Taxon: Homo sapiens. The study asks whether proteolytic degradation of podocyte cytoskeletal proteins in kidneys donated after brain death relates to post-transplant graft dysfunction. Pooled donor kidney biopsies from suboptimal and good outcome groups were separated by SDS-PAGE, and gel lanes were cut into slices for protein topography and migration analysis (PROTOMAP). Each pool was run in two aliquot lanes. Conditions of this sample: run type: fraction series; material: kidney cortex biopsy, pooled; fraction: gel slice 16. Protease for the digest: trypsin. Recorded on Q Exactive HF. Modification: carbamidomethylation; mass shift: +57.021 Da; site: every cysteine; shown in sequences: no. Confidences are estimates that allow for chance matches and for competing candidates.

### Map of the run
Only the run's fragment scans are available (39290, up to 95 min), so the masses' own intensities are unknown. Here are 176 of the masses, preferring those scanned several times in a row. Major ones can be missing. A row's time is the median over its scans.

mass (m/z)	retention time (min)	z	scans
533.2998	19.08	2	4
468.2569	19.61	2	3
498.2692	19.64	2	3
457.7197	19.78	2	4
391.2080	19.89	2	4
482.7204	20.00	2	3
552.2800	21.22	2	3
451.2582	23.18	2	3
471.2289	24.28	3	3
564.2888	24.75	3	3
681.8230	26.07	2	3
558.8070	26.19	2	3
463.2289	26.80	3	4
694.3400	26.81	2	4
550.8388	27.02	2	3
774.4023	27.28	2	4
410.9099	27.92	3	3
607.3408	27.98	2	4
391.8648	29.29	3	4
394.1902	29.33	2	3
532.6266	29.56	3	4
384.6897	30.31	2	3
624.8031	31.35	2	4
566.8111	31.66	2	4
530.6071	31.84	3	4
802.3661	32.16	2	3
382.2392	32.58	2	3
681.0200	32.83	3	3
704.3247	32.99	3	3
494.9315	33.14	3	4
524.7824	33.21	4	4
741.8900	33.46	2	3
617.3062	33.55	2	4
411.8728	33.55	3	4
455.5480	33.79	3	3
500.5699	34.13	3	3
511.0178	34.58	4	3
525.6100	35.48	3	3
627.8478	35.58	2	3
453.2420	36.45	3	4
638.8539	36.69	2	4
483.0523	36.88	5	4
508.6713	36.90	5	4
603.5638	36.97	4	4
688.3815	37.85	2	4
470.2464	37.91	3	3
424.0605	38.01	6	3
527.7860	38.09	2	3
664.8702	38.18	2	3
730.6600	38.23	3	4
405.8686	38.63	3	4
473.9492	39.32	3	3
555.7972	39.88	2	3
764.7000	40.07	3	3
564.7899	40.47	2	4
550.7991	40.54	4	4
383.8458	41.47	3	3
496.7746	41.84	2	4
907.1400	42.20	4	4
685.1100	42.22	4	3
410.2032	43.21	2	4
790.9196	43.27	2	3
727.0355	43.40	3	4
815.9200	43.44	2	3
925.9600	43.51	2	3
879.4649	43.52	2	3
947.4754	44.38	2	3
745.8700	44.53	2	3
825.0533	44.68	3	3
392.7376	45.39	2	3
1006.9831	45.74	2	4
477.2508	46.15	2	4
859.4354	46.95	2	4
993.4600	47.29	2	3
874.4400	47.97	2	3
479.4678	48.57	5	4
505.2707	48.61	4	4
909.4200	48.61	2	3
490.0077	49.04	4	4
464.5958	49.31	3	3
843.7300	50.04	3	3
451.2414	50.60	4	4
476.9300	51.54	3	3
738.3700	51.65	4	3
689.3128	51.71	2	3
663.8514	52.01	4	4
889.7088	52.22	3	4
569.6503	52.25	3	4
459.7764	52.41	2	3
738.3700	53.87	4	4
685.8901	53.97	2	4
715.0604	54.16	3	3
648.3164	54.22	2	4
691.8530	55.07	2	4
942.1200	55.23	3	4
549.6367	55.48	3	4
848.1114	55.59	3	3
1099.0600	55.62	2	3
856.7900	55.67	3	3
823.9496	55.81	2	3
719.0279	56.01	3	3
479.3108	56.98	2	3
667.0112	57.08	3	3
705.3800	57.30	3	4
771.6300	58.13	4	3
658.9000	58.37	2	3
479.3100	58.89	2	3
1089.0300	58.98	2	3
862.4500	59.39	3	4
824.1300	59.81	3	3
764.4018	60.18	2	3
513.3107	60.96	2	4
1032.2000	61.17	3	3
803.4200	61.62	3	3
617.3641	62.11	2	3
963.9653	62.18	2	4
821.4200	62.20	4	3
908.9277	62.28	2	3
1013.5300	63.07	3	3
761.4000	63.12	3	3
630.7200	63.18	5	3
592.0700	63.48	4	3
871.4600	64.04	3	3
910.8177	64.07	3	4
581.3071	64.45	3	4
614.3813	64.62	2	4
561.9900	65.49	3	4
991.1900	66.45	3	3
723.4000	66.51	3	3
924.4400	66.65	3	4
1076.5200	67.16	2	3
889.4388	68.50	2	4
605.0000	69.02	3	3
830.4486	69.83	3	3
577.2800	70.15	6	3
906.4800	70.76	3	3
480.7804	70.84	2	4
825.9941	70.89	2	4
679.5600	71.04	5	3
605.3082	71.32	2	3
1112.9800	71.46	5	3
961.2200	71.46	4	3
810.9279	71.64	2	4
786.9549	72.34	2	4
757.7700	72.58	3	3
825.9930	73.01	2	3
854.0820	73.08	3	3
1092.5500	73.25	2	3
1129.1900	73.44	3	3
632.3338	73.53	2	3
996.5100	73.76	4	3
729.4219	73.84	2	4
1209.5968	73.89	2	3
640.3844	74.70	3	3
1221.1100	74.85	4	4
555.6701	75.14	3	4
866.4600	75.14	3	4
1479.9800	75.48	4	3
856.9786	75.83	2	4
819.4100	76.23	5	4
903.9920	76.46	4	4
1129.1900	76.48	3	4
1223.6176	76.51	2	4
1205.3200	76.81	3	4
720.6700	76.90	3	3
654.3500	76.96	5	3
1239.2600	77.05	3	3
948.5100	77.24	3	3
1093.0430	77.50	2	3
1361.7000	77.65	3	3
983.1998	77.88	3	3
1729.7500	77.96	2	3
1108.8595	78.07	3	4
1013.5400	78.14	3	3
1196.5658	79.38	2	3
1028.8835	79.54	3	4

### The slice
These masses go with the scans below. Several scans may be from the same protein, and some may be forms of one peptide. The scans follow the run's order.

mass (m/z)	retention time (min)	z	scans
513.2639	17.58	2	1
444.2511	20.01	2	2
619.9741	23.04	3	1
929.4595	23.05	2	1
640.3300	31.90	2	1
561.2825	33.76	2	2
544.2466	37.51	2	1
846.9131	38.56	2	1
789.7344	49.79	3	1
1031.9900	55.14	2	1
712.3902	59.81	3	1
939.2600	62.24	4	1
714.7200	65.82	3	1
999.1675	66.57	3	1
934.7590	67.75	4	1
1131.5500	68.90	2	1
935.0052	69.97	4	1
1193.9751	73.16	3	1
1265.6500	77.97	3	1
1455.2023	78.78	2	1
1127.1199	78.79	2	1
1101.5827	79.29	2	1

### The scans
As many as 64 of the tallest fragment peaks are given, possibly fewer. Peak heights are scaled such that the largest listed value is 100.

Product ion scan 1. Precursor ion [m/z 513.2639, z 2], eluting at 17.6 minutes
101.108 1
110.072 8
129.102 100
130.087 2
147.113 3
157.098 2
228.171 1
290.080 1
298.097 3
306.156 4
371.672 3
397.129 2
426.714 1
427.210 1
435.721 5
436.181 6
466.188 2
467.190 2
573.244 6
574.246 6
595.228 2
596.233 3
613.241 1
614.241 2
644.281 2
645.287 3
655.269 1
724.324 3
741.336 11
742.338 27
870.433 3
Peaks accounted for: 129.102 [a2]; 741.336 [y6]; 110.072 [Imm-H]; 573.244 [y4]; 436.181 [y3]; 306.156 [int. PAH]; 298.097 [int. HC]; 147.113 [y1]; 466.188 [int. PAHC]; 157.098 [b2]; 595.228 [int. PAHCE]; 130.087 [y1-NH3]; 644.281 [y5]; 228.171 [int. VK]; 290.080 [int. CE]; 101.108 [Imm-K]
Hits:
1. GVKPAHCEK: high
From: Ketimine reductase mu-crystallin (CRYM, Q14894)

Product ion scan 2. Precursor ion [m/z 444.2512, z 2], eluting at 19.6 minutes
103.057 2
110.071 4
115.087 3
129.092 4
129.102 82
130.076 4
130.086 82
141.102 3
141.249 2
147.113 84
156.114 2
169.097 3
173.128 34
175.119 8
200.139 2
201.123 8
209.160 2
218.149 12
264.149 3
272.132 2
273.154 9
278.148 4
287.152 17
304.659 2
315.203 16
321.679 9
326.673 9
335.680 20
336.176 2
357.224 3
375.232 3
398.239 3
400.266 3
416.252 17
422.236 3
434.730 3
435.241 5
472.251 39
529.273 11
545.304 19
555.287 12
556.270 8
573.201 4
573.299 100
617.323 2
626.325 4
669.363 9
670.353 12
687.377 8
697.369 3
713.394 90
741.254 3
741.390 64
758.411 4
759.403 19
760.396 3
Peaks accounted for: 573.299 [b5]; 713.394 [a7]; 147.113 [y1]; 130.086 [y1-NH3]; 129.102 [y1-H2O]; 741.390 [b7]; 472.251 [b4]; 173.128 [a2]; 335.680 [b6 2+]; 545.304 [a5]; 416.252 [y4]; 287.152 [b5 2+]; 315.203 [y3]; 670.353 [b6]; 555.287 [b5-H2O]; 218.149 [y2]; 669.363 [y6-H2O]; 326.673 [b6-H2O 2+]; 201.123 [b2]; 556.270 [b5-NH3]; 687.377 [y6]; 435.241 [prec-H2O 2+]; 278.148 [b5-H2O 2+]; 141.102 [int. PA-CO]; 169.097 [int. PA]; 357.224 [b3]; 398.239 [y4-H2O]; 200.139 [y2-H2O]
Hits:
1. SIRDTPAK: high
From: Nucleophosmin (NPM1, P06748)

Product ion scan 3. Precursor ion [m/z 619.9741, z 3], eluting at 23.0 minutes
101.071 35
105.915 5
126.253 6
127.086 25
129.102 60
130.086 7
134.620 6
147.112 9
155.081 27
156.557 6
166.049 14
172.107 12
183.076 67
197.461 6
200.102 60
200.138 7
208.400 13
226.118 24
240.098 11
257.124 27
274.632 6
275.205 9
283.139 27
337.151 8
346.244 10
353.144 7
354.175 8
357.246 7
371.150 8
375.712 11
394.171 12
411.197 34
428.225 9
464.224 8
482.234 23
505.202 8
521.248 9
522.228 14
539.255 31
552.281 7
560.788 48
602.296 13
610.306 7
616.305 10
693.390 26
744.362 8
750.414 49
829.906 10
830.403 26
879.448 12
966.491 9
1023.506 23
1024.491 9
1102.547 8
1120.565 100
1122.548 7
Peaks accounted for: 1120.565 [y11]; 183.076 [b2-NH3]; 200.102 [b2]; 129.102 [y1-H2O]; 750.414 [y7]; 560.788 [y11 2+]; 101.071 [Imm-Q]; 411.197 [int. QGPQ]; 257.124 [b3]; 155.081 [int. GP]; 283.139 [int. QGP]; 693.390 [y6]; 127.086 [int. GP-CO]; 226.118 [int. PQ]; 1023.506 [y10]; 482.234 [b5]; 879.448 [y8]; 172.107 [a2]; 240.098 [b3-NH3]; 375.712 [y7 2+]; 346.244 [y3]; 829.906 [y16 2+]; 616.305 [y12-NH3 2+]; 275.205 [y2]; 966.491 [y9]; 147.112 [y1]; 354.175 [b4]; 744.362 [y14-NH3 2+]; 464.224 [b5-H2O]; 1102.547 [y11-H2O]; 337.151 [b4-NH3]; 200.138 [int. AK]; 130.086 [y1-NH3]
Hits:
1. AQGPQQQPGSEGPSYAKK: high
From: Mitochondrial import inner membrane translocase subunit TIM50 (TIMM50, Q3ZCQ8)

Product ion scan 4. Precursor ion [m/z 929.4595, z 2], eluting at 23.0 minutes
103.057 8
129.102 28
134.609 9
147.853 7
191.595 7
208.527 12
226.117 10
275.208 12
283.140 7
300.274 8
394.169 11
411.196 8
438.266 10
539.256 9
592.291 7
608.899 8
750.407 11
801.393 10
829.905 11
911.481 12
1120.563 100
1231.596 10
The same neutral mass as scan 3, in a different charge state and at about the same time. Recurring here: scan 3's y2, y7, y11 and y16 2+.
Peaks accounted for: 1120.563 [y11]; 129.102 [y1-H2O]; 275.208 [y2]; 829.905 [y16 2+]; 750.407 [y7]; 801.393 [y15 2+]; 1231.596 [y12-NH3]; 226.117 [int. PQ]; 411.196 [int. QGPQ]; 592.291 [b6-H2O]; 283.140 [int. QGP]
Hits:
1. AQGPQQQPGSEGPSYAKK: fairly high
From: Mitochondrial import inner membrane translocase subunit TIM50 (TIMM50, Q3ZCQ8)

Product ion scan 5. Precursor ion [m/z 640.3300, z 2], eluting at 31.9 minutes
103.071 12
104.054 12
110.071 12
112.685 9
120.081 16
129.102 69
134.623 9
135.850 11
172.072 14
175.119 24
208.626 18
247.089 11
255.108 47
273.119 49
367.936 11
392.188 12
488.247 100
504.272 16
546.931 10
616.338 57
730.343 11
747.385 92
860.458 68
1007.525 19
Peaks accounted for: 488.247 [y4]; 747.385 [y6]; 860.458 [y7]; 616.338 [y5]; 273.119 [b3]; 255.108 [b3-H2O]; 175.119 [y1]; 1007.525 [y8]; 504.272 [y8 2+]; 120.081 [Imm-F]; 172.072 [b2]; 104.054 [Imm-M]
Hits:
1. GNTFLMKPSER: high
From: Methylmalonate-semialdehyde/malonate-semialdehyde dehydrogenase [acylating], mitochondrial (ALDH6A1, Q02252)

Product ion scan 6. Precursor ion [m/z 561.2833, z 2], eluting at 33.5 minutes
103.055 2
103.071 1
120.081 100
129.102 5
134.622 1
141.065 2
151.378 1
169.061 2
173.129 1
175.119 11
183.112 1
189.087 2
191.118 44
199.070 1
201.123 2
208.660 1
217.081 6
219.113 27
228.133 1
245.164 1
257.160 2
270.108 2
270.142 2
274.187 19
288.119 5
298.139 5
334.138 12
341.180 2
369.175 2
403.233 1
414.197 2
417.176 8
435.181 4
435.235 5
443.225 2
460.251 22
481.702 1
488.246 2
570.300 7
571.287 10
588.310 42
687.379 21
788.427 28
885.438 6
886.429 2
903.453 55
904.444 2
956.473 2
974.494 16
Peaks accounted for: 120.081 [Imm-F]; 903.453 [y8]; 191.118 [a2]; 588.310 [y5]; 788.427 [y7]; 219.113 [b2]; 460.251 [y4]; 687.379 [y6]; 274.187 [y2]; 974.494 [y9]; 334.138 [b3]; 175.119 [y1]; 571.287 [y5-NH3]; 417.176 [b4-H2O]; 570.300 [y5-H2O]; 885.438 [y8-H2O]; 217.081 [int. DT]; 288.119 [int. ADT]; 270.108 [int. ADT-H2O]; 886.429 [y8-NH3]; 443.225 [y4-NH3]; 956.473 [y9-H2O]; 257.160 [y2-NH3]; 414.197 [int. VQGE]; 189.087 [int. DT-CO]; 201.123 [int. TV]; 183.112 [int. TV-H2O]; 403.233 [y3]; 228.133 [int. VQ]; 173.129 [int. TV-CO]; 199.070 [int. DT-H2O]
Hits:
1. FADTVQGEVR: high
From: Ketimine reductase mu-crystallin (CRYM, Q14894)

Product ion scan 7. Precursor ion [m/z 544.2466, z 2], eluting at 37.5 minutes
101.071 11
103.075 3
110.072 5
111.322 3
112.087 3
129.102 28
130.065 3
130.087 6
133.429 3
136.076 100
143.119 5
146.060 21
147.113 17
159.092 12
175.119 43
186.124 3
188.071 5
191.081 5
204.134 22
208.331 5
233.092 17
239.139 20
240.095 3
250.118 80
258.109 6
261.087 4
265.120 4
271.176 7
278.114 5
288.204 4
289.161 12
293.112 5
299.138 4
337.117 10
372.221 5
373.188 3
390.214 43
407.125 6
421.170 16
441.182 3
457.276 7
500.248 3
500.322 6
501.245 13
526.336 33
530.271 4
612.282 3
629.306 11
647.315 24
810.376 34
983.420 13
Peaks accounted for: 136.076 [Imm-Y]; 250.118 [a2]; 390.214 [y3]; 810.376 [y6]; 129.102 [y1-H2O]; 647.315 [y5]; 204.134 [y2]; 147.113 [y1]; 421.170 [int. YEQ]; 501.245 [y4-NH3]; 159.092 [Imm-W]; 101.071 [Imm-Q]; 629.306 [y5-H2O]; 258.109 [int. EQ]; 130.087 [y1-NH3]; 293.112 [int. YE]; 278.114 [b2]; 261.087 [b2-NH3]; 265.120 [int. YE-CO]; 186.124 [y2-H2O]; 373.188 [y3-NH3]; 441.182 [b3]
Hits:
1. NYYEQWGK: high
From: Heterogeneous nuclear ribonucleoproteins A2/B1 (HNRNPA2B1, P22626)

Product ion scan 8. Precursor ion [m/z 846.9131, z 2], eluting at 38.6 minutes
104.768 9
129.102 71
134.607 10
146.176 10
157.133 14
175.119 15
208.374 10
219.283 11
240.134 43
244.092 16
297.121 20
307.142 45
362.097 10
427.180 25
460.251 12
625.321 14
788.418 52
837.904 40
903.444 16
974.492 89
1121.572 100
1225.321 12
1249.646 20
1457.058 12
Compared with scan 6, this peptide measures about 571.26 Da heavier. Recurring here: that scan's y1, y4, y7, y8 and y9.
Peaks accounted for: 1121.572 [y10]; 974.492 [y9]; 788.418 [y7]; 837.904 [prec-H2O 2+]; 297.121 [b3-H2O]; 1249.646 [y11]; 244.092 [b2]; 903.444 [y8]; 175.119 [y1]; 625.321 [y11 2+]; 460.251 [y4]
Hits:
1. ENAEKFADTVQGEVR: high
From: Ketimine reductase mu-crystallin (CRYM, Q14894)

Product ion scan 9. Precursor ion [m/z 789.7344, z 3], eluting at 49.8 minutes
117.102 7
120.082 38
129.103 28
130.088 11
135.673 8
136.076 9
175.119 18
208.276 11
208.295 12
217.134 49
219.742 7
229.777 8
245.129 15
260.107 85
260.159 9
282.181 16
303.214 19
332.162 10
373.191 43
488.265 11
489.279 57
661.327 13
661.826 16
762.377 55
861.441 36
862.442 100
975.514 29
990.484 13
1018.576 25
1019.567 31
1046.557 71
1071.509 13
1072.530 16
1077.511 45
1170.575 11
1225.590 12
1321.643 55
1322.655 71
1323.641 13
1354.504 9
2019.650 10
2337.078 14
Peaks accounted for: 862.442 [b7]; 1046.557 [b9]; 1322.655 [y12 13C]; 489.279 [y4]; 1321.643 [y12]; 762.377 [y7]; 217.134 [int. PF-CO]; 1077.511 [y10]; 120.082 [Imm-F]; 861.441 [y8]; 975.514 [b8]; 303.214 [y2]; 175.119 [y1]; 282.181 [int. LAP]; 661.826 [y12 2+ 13C]; 245.129 [int. PF]; 990.484 [y9]; 661.327 [y12 2+]; 488.265 [b8 2+]; 332.162 [int. PFS]
Hits:
1. TREIFTNLAPFSEVSADGEKR: high
From: DENN domain-containing protein 10 (DENND10, Q8TCE6) (or a close relative)

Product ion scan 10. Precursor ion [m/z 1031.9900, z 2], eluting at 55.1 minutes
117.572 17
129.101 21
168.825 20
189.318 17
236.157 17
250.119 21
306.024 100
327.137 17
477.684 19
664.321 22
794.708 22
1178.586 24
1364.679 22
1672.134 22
Peaks accounted for: 1178.586 [y10]; 1364.679 [y11]; 664.321 [y5]; 250.119 [a2]
Hits:
1. NYYEQWGKLTDCVVMR picked at isotope +1: low
From: Heterogeneous nuclear ribonucleoproteins A2/B1 (HNRNPA2B1, P22626), if the peptide is right

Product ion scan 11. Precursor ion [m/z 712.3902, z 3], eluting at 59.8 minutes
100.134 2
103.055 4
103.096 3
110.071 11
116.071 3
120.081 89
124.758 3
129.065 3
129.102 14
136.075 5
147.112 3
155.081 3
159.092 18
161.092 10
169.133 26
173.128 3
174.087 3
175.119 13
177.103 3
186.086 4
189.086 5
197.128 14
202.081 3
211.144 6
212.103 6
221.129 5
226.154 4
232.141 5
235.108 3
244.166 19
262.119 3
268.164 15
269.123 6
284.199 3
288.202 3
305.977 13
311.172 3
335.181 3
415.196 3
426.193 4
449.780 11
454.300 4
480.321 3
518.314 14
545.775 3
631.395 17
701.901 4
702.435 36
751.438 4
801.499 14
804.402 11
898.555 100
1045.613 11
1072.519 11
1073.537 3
Peaks accounted for: 898.555 [y8]; 120.081 [Imm-F]; 702.435 [y6]; 169.133 [int. PV-CO]; 631.395 [y5]; 268.164 [int. PVA]; 801.499 [y7]; 518.314 [y4]; 197.128 [int. PV]; 175.119 [y1]; 449.780 [y8 2+]; 1072.519 [b11-H2O]; 804.402 [b8]; 1045.613 [y9]; 161.092 [a2]; 189.086 [b2]; 186.086 [int. NA]; 480.321 [int. PVAIV]; 545.775 [b11 2+]; 288.202 [y2]; 284.199 [int. VAI]
Hits:
1. TSTGKETVNATFPVAIVMLR: high
From: Deoxyribose-phosphate aldolase (DERA, Q9Y315)

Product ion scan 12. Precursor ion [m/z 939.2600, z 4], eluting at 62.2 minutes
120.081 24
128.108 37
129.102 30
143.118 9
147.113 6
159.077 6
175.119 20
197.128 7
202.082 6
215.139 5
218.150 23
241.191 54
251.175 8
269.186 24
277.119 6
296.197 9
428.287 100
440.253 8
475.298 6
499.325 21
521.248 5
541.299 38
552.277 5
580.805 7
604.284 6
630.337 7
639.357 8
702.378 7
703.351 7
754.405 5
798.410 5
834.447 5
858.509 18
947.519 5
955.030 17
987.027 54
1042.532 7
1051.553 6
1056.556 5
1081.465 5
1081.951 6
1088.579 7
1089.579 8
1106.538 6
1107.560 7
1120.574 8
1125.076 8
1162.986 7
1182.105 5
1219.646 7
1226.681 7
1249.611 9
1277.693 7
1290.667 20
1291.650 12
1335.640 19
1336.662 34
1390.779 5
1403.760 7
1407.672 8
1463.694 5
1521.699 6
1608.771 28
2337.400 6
Peaks accounted for: 987.027 [y19 2+]; 120.081 [Imm-F]; 175.119 [y1]; 1290.667 [y12]; 858.509 [y8]; 955.030 [y19-CH4SO 2+]; 296.197 [int. VVP]; 143.118 [a2]; 1125.076 [y21 2+]; 639.357 [b13 2+]; 440.253 [b5-H2O]; 1120.574 [y10]; 1403.760 [y13]; 630.337 [b13-H2O 2+]; 702.378 [y13 2+]; 1219.646 [y11]; 1042.532 [y20-H2O 2+]; 580.805 [b12-H2O 2+]; 1226.681 [y12-CH4SO]; 1277.693 [b13]; 475.298 [y4]; 1051.553 [y20 2+]; 1390.779 [b14]; 521.248 [int. PSHQA]; 552.277 [y10-NH3 2+]
Hits:
1. GITSVVPSHQATVLLFEPSNGTLLAVM(ox)DGNVITAKR picked at isotope +2: fairly high
From: Ketimine reductase mu-crystallin (CRYM, Q14894)

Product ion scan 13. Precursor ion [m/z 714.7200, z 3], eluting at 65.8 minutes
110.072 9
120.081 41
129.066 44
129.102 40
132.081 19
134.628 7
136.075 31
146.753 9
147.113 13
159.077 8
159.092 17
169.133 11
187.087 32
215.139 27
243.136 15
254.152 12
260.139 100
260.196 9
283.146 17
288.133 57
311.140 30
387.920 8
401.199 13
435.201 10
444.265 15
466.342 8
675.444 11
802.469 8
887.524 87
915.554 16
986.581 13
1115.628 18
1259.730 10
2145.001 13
Peaks accounted for: 260.139 [a2]; 887.524 [y8]; 288.133 [b2]; 120.081 [Imm-F]; 129.102 [y1-H2O]; 136.075 [Imm-Y]; 311.140 [int. FY]; 215.139 [int. IT]; 1115.628 [y10]; 159.092 [Imm-W]; 283.146 [int. FY-CO]; 444.265 [y8 2+]; 147.113 [y1]; 986.581 [y9]; 675.444 [y6]; 435.201 [b3]
Hits:
1. TWFYITTIEVPDSSILKK picked at isotope +1: fairly high
From: DENN domain-containing protein 10 (DENND10, Q8TCE6)

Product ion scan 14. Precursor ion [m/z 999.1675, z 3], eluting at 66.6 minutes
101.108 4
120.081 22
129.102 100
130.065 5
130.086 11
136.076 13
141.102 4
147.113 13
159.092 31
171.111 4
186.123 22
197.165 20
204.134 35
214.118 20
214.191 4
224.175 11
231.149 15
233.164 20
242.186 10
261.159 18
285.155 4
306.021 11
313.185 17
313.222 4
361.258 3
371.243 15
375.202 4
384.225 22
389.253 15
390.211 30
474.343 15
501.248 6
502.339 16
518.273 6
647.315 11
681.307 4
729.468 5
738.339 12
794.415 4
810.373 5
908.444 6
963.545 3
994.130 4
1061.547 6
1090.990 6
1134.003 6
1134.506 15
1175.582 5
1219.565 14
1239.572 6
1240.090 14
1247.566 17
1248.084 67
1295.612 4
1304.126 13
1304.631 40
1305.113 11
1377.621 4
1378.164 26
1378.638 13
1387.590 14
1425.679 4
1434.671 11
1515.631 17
Relative to scan 7, the neutral mass is about 1908.00 Da heavier. The peaks in common include scan 7's y1, y2, y3, y5 and y6.
Peaks accounted for: 129.102 [y1-H2O]; 1304.631 [y22 2+ 13C]; 204.134 [y2]; 159.092 [Imm-W]; 390.211 [y3]; 120.081 [Imm-F]; 186.123 [b3-H2O 2+]; 1247.566 [y21 2+]; 502.339 [b4]; 371.243 [b3-H2O]; 389.253 [b3]; 474.343 [a4]; 1134.506 [y18 2+ 13C]; 1304.126 [y22 2+]; 136.076 [Imm-Y]; 147.113 [y1]; 130.086 [y1-NH3]; 647.315 [y5]; 224.175 [b2-H2O]; 242.186 [b2]; 1134.003 [y18 2+]; 518.273 [y4]; 501.248 [y4-NH3]; 729.468 [b7]; 810.373 [y6]; 214.191 [a2]; 1425.679 [y11-H2O]; 1295.612 [y22-NH3 2+]; 375.202 [int. FIGG]; 101.108 [a1]; 361.258 [a3]
Hits:
1. KLFIGGLSFETTEESLRNYYEQWGK: fairly high
From: Heterogeneous nuclear ribonucleoproteins A2/B1 (HNRNPA2B1, P22626)

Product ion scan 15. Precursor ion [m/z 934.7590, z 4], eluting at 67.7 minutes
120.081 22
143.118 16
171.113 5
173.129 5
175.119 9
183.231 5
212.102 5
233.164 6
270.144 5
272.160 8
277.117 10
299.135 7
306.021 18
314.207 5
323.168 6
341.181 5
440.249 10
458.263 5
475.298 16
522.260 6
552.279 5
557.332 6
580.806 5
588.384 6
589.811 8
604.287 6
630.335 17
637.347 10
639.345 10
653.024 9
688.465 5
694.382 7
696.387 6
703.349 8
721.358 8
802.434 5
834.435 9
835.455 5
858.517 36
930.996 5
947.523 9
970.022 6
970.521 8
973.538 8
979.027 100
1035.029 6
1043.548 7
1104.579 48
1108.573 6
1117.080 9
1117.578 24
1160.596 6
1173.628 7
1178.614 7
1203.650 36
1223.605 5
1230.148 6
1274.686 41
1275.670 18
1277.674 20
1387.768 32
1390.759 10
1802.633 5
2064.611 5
Peaks accounted for: 979.027 [y19 2+]; 1104.579 [y10]; 1274.686 [y12]; 858.517 [y8]; 1203.650 [y11]; 1387.768 [y13]; 120.081 [Imm-F]; 1277.674 [b13]; 630.335 [b13-H2O 2+]; 143.118 [a2]; 475.298 [y4]; 277.117 [int. FE]; 440.249 [b5-H2O]; 639.345 [b13 2+]; 1390.759 [b14]; 175.119 [y1]; 653.024 [y19 3+]; 1117.080 [y21 2+]; 589.811 [b12 2+]; 970.521 [y19-NH3 2+]; 973.538 [y9]; 272.160 [b3]; 1043.548 [y20 2+]; 1178.614 [b12]; 1173.628 [y22 2+]; 694.382 [y13 2+]; 299.135 [int. PSN]; 557.332 [b6]; 1160.596 [b12-H2O]; 588.384 [y5]; 970.022 [y19-H2O 2+]; 1108.573 [y21-NH3 2+]; 1035.029 [y20-NH3 2+]; 171.113 [b2]; 580.806 [b12-H2O 2+]; 458.263 [b5]; 341.181 [b4-H2O]; 314.207 [int. TVL]
Hits:
1. GITSVVPSHQATVLLFEPSNGTLLAVMDGNVITAKR: high
From: Ketimine reductase mu-crystallin (CRYM, Q14894)

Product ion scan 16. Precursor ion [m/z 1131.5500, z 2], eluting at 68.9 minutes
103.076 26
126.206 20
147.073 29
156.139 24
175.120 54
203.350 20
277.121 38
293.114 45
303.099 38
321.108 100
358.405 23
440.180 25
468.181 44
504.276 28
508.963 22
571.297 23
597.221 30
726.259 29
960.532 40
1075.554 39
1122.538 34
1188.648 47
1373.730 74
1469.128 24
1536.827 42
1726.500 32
Peaks accounted for: 321.108 [b2]; 175.120 [y1]; 1188.648 [y10]; 293.114 [a2]; 468.181 [b3]; 1536.827 [y13]; 960.532 [y8]; 1075.554 [y9]; 277.121 [int. FE]; 303.099 [b2-H2O]; 1122.538 [prec-H2O 2+]; 597.221 [b4]; 726.259 [b5]; 504.276 [y4]; 440.180 [a3]
Hits:
1. (ac)-DYFEEYGKIDTIEIITDR: fairly high
From: Heterogeneous nuclear ribonucleoproteins A2/B1 (HNRNPA2B1, P22626)

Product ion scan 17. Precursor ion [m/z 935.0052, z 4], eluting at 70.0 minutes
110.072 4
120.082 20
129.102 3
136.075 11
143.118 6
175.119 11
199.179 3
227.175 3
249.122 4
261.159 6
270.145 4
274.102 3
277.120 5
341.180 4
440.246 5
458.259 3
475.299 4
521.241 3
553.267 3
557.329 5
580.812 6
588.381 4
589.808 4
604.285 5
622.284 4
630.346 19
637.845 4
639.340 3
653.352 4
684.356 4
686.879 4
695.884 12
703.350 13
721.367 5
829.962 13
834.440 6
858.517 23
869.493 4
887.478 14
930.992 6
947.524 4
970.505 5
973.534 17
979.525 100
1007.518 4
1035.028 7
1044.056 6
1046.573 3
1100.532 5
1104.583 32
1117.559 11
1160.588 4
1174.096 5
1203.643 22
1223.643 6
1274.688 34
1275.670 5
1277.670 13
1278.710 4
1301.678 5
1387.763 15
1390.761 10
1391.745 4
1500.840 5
Compared with scan 15, this peptide measures about 0.98 Da heavier. Recurring here: that scan's y4, y5, y8, y9, y10, y11, y12 and y13. Moved by the same mass, divided by the ion's charge: that scan's y19 2+ to 979.525, y19 3+ to 653.352, y20 2+ to 1044.056, y21 2+ to 1117.559.
Peaks accounted for: 979.525 [y19 2+]; 1274.688 [y12]; 1104.583 [y10]; 858.517 [y8]; 1203.643 [y11]; 120.082 [Imm-F]; 630.346 [b13-H2O 2+]; 973.534 [y9]; 1387.763 [y13]; 887.478 [y17 2+]; 829.962 [y16 2+]; 1277.670 [b13]; 695.884 [b14 2+]; 175.119 [y1]; 1117.559 [y21 2+]; 1390.761 [b14]; 1035.028 [y20-H2O 2+]; 580.812 [b12-H2O 2+]; 143.118 [a2]; 1223.643 [b24-NH3 2+]; 930.992 [y18 2+]; 261.159 [int. LF]; 1044.056 [y20 2+]; 970.505 [y19-H2O 2+]; 440.246 [b5-H2O]; 1500.840 [y14]; 557.329 [b6]; 686.879 [b14-H2O 2+]; 341.180 [b4-H2O]; 110.072 [Imm-H]; 588.381 [y5]; 475.299 [y4]; 1160.588 [b12-H2O]; 637.845 [y12 2+]; 653.352 [y19 3+]; 589.808 [b12 2+]; 199.179 [int. LL-CO]; 639.340 [b13 2+]; 227.175 [int. LL]; 458.259 [b5]; 521.241 [int. PSHQA]; 274.102 [int. N(deam)GT]
Hits:
1. GITSVVPSHQATVLLFEPSN(deam)GTLLAVMDGNVITAKR: high
From: Ketimine reductase mu-crystallin (CRYM, Q14894)

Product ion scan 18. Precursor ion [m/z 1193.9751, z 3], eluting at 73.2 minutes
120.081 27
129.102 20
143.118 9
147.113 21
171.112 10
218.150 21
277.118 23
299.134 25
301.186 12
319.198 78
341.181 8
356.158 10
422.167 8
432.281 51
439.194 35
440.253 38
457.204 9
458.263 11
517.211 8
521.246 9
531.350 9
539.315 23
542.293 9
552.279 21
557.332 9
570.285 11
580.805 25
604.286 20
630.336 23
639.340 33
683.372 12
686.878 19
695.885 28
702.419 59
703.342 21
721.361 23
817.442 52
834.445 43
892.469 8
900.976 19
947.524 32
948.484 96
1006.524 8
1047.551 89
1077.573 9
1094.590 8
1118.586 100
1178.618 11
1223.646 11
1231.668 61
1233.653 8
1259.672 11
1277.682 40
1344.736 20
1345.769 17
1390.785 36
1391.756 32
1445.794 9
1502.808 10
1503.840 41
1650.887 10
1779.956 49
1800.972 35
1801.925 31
Against scan 15, this peptide measures about 156.10 Da lighter. The peaks in common include scan 15's b2, b5, b6, b12, b13, b13 2+ and b14. Shifted by that mass: that scan's y4 to 319.198 (y3 here), y5 to 432.281 (y4 here), y8 to 702.419 (y7 here), y9 to 817.442 (y8 here), y10 to 948.484 (y9 here).
Peaks accounted for: 1118.586 [y11]; 948.484 [y9]; 1047.551 [y10]; 319.198 [y3]; 1231.668 [y12]; 702.419 [y7]; 817.442 [y8]; 432.281 [y4]; 1779.956 [b17]; 1503.840 [b15]; 1277.682 [b13]; 440.253 [b5-H2O]; 1390.785 [b14]; 1800.972 [y18]; 639.340 [b13 2+]; 695.885 [b14 2+]; 120.081 [Imm-F]; 299.134 [int. PSN]; 580.805 [b12-H2O 2+]; 630.336 [b13-H2O 2+]; 539.315 [b6-H2O]; 277.118 [int. FE]; 147.113 [y1]; 218.150 [y2]; 129.102 [y1-H2O]; 1344.736 [y13]; 900.976 [y18 2+]; 686.878 [b14-H2O 2+]; 301.186 [y3-H2O]; 570.285 [int. PSNGTL]; 1178.618 [b12]; 458.263 [b5]; 1259.672 [b13-H2O]; 1502.808 [y15]; 356.158 [int. PSNG]; 171.112 [b2]; 1077.573 [b11]; 457.204 [int. PSNGT]; 531.350 [y5]; 557.332 [b6]; 143.118 [a2]; 521.246 [int. PSHQA]; 1445.794 [y14]; 892.469 [y18-NH3 2+]; 341.181 [b4-H2O]; 1006.524 [b10]
Hits:
1. GITSVVPSHQATVLLFEPSNGTLLAVMDGNVITAK: high
From: Ketimine reductase mu-crystallin (CRYM, Q14894)

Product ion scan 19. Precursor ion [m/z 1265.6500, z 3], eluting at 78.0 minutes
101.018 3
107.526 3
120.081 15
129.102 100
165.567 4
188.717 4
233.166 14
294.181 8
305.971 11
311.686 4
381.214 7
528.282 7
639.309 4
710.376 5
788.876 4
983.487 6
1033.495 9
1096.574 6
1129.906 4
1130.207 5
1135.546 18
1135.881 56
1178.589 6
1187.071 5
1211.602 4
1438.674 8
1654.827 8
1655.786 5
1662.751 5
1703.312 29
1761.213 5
Peaks accounted for: 129.102 [y1-H2O]; 120.081 [Imm-F]; 233.166 [a2]; 1033.495 [y8]; 294.181 [y2]; 1438.674 [y11]; 528.282 [y4]; 381.214 [y3]; 1662.751 [y13]; 1211.602 [y21 2+]; 639.309 [y5-NH3]
Hits:
1. FLKPPSSEVLCILGAGVQAYSHYEIFTEQFSFK picked at isotope +2: low
2. FLKPPSSEVLCILGAGVQ(deam)AYSHYEIFTEQFSFK picked at isotope +1: very low
A deamidated peptide is hard to tell from a heavier isotope of the unmodified one.
From: Ketimine reductase mu-crystallin (CRYM, Q14894), if the peptide is right

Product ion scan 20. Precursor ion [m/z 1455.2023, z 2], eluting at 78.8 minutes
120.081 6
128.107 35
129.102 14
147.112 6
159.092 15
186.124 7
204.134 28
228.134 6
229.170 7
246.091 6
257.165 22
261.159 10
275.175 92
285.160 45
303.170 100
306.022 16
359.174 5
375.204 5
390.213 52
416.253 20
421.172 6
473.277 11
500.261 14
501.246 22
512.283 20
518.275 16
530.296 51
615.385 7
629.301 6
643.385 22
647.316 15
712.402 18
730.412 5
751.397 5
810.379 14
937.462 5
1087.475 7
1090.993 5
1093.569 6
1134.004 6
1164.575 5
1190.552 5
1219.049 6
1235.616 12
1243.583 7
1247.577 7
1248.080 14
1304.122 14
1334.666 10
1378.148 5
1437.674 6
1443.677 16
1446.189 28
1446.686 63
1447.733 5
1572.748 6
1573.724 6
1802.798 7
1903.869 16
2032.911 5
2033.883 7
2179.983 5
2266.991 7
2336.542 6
Against scan 14, this peptide measures about 86.09 Da lighter. The peaks in common include that scan's y2, y3, y4, y5, y6, y18 2+, y21 2+ and y22 2+. Shifted by that mass: scan 14's b3 to 303.170 (b2 here), b4 to 416.253 (b3 here), b7 to 643.385 (b6 here).
Peaks accounted for: 303.170 [b2]; 275.175 [a2]; 1446.686 [prec-NH3 2+]; 390.213 [y3]; 530.296 [b5]; 285.160 [b2-H2O]; 128.107 [a1]; 1446.189 [prec-H2O 2+]; 204.134 [y2]; 501.246 [y4-NH3]; 643.385 [b6]; 416.253 [b3]; 512.283 [b5-H2O]; 712.402 [b7-H2O]; 1443.677 [y11]; 1903.869 [y15]; 518.275 [y4]; 159.092 [Imm-W]; 647.316 [y5]; 1248.080 [y21 2+ 13C]; 1304.122 [y22 2+]; 500.261 [y4-H2O]; 129.102 [y1-H2O]; 810.379 [y6]; 473.277 [b4]; 261.159 [int. FI]; 1087.475 [y8]; 2266.991 [y18]; 1247.577 [y21 2+]; 1243.583 [y9]; 615.385 [a6]; 186.124 [y2-H2O]; 228.134 [int. IGG]; 1219.049 [y20 2+]; 120.081 [Imm-F]; 147.112 [y1]; 1572.748 [y12]; 1134.004 [y18 2+]; 421.172 [int. YEQ]; 629.301 [y5-H2O]; 1190.552 [y19 2+]; 2032.911 [y16]; 2179.983 [y17]; 375.204 [int. FIGG]; 730.412 [b7]
Hits:
1. (ac)-LFIGGLSFETTEESLRNYYEQWGK: fairly high
From: Heterogeneous nuclear ribonucleoproteins A2/B1 (HNRNPA2B1, P22626)

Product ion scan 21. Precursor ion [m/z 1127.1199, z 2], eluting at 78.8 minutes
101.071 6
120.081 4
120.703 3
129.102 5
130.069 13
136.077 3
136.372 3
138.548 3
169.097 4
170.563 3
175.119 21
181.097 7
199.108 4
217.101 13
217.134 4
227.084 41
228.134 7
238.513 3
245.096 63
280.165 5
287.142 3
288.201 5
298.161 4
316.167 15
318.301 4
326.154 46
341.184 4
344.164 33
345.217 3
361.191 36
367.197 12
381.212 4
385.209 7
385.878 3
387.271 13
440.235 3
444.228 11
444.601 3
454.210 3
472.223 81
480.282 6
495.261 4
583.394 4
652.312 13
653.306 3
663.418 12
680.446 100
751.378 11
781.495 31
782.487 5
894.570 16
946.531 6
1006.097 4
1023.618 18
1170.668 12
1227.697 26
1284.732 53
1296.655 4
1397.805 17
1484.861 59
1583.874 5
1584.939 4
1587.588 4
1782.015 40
Peaks accounted for: 680.446 [y6]; 472.223 [b4]; 245.096 [b2]; 1484.861 [y14]; 1284.732 [y12]; 326.154 [b3-H2O]; 227.084 [b2-H2O]; 1782.015 [y17]; 344.164 [b3]; 781.495 [y7]; 1227.697 [y11]; 175.119 [y1]; 1023.618 [y9]; 1397.805 [y13]; 894.570 [y8]; 316.167 [a3]; 130.069 [a1]; 652.312 [b6-H2O]; 387.271 [y3]; 217.101 [a2]; 663.418 [y6-NH3]; 751.378 [b7-H2O]; 444.228 [a4]; 385.209 [int. PTVS]; 228.134 [int. VQ]; 181.097 [int. PT-H2O]; 101.071 [Imm-Q]; 946.531 [y18-H2O 2+]; 288.201 [y2]; 120.081 [Imm-F]; 583.394 [y5]; 199.108 [int. PT]; 653.306 [b6-NH3]; 454.210 [b4-H2O]
Hits:
1. (+26)-MSVQPTVSLGGFEITPPVVLR: fairly high
From: Nucleophosmin (NPM1, P06748)

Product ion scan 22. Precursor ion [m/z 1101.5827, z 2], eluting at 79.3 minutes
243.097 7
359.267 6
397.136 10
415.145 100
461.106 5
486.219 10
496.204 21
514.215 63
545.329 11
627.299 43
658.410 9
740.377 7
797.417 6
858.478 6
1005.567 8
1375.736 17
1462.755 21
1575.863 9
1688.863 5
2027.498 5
Peaks accounted for: 415.145 [b4]; 514.215 [b5]; 627.299 [b6]; 496.204 [b5-H2O]; 1462.755 [y14]; 1375.736 [y13]; 545.329 [y5]; 486.219 [a5]; 397.136 [b4-H2O]; 1575.863 [y15]; 658.410 [y6]; 1005.567 [y9]; 243.097 [b2]; 740.377 [b7]; 359.267 [y3]; 858.478 [y8]
Hits:
1. (+26)-ESGDVLLSGAEIFAELGEVIK: fairly high
From: Ketimine reductase mu-crystallin (CRYM, Q14894)

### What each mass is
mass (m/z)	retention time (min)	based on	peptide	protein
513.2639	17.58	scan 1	GVKPAHCEK	CRYM
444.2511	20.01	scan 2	SIRDTPAK	NPM1
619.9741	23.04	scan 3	AQGPQQQPGSEGPSYAKK	TIMM50
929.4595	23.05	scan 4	AQGPQQQPGSEGPSYAKK	TIMM50
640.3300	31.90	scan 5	GNTFLMKPSER	ALDH6A1
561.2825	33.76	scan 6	FADTVQGEVR	CRYM
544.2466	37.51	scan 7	NYYEQWGK	HNRNPA2B1
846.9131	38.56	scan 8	ENAEKFADTVQGEVR	CRYM
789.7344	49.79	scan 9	TREIFTNLAPFSEVSADGEKR	DENND10 (or a close relative)
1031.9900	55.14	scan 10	NYYEQWGKLTDCVVMR picked at isotope +1 (uncertain)	HNRNPA2B1, if the peptide is right
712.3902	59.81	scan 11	TSTGKETVNATFPVAIVMLR	DERA
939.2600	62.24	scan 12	GITSVVPSHQATVLLFEPSNGTLLAVM(ox)DGNVITAKR picked at isotope +2	CRYM
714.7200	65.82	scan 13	TWFYITTIEVPDSSILKK picked at isotope +1	DENND10
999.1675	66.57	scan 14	KLFIGGLSFETTEESLRNYYEQWGK	HNRNPA2B1
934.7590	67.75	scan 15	GITSVVPSHQATVLLFEPSNGTLLAVMDGNVITAKR	CRYM
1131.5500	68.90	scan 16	(ac)-DYFEEYGKIDTIEIITDR	HNRNPA2B1
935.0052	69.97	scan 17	GITSVVPSHQATVLLFEPSN(deam)GTLLAVMDGNVITAKR	CRYM
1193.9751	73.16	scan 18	GITSVVPSHQATVLLFEPSNGTLLAVMDGNVITAK	CRYM
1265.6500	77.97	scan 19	FLKPPSSEVLCILGAGVQAYSHYEIFTEQFSFK picked at isotope +2 (only a guess)	CRYM, if the peptide is right
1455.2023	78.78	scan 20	(ac)-LFIGGLSFETTEESLRNYYEQWGK	HNRNPA2B1
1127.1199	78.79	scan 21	(+26)-MSVQPTVSLGGFEITPPVVLR	NPM1
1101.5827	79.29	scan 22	(+26)-ESGDVLLSGAEIFAELGEVIK	CRYM

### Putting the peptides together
- Scans 1, 6, 8, 12, 15, 17, 18 and 22: 6 peptides of Ketimine reductase mu-crystallin (CRYM, Q14894). These scans cover residues 84-119, 172-186 and 257-286 of its 314 residues. Scan 19 may belong here too.
- Scans 2 and 21: 2 peptides of Nucleophosmin (NPM1, P06748). These scans cover residues 81-101 and 195-202 of its 294 residues.
- Scans 7, 14, 16 and 20: 4 peptides of Heterogeneous nuclear ribonucleoproteins A2/B1 (HNRNPA2B1, P22626). These scans cover residues 22-46 and 130-147 of its 353 residues. Scan 10 may belong here too.
- Scans 9 and 13: 2 peptides of DENN domain-containing protein 10 (DENND10, Q8TCE6). These scans cover residues 67-84 and 305-325 of its 357 residues. 1 of the peptides could also come from a close relative.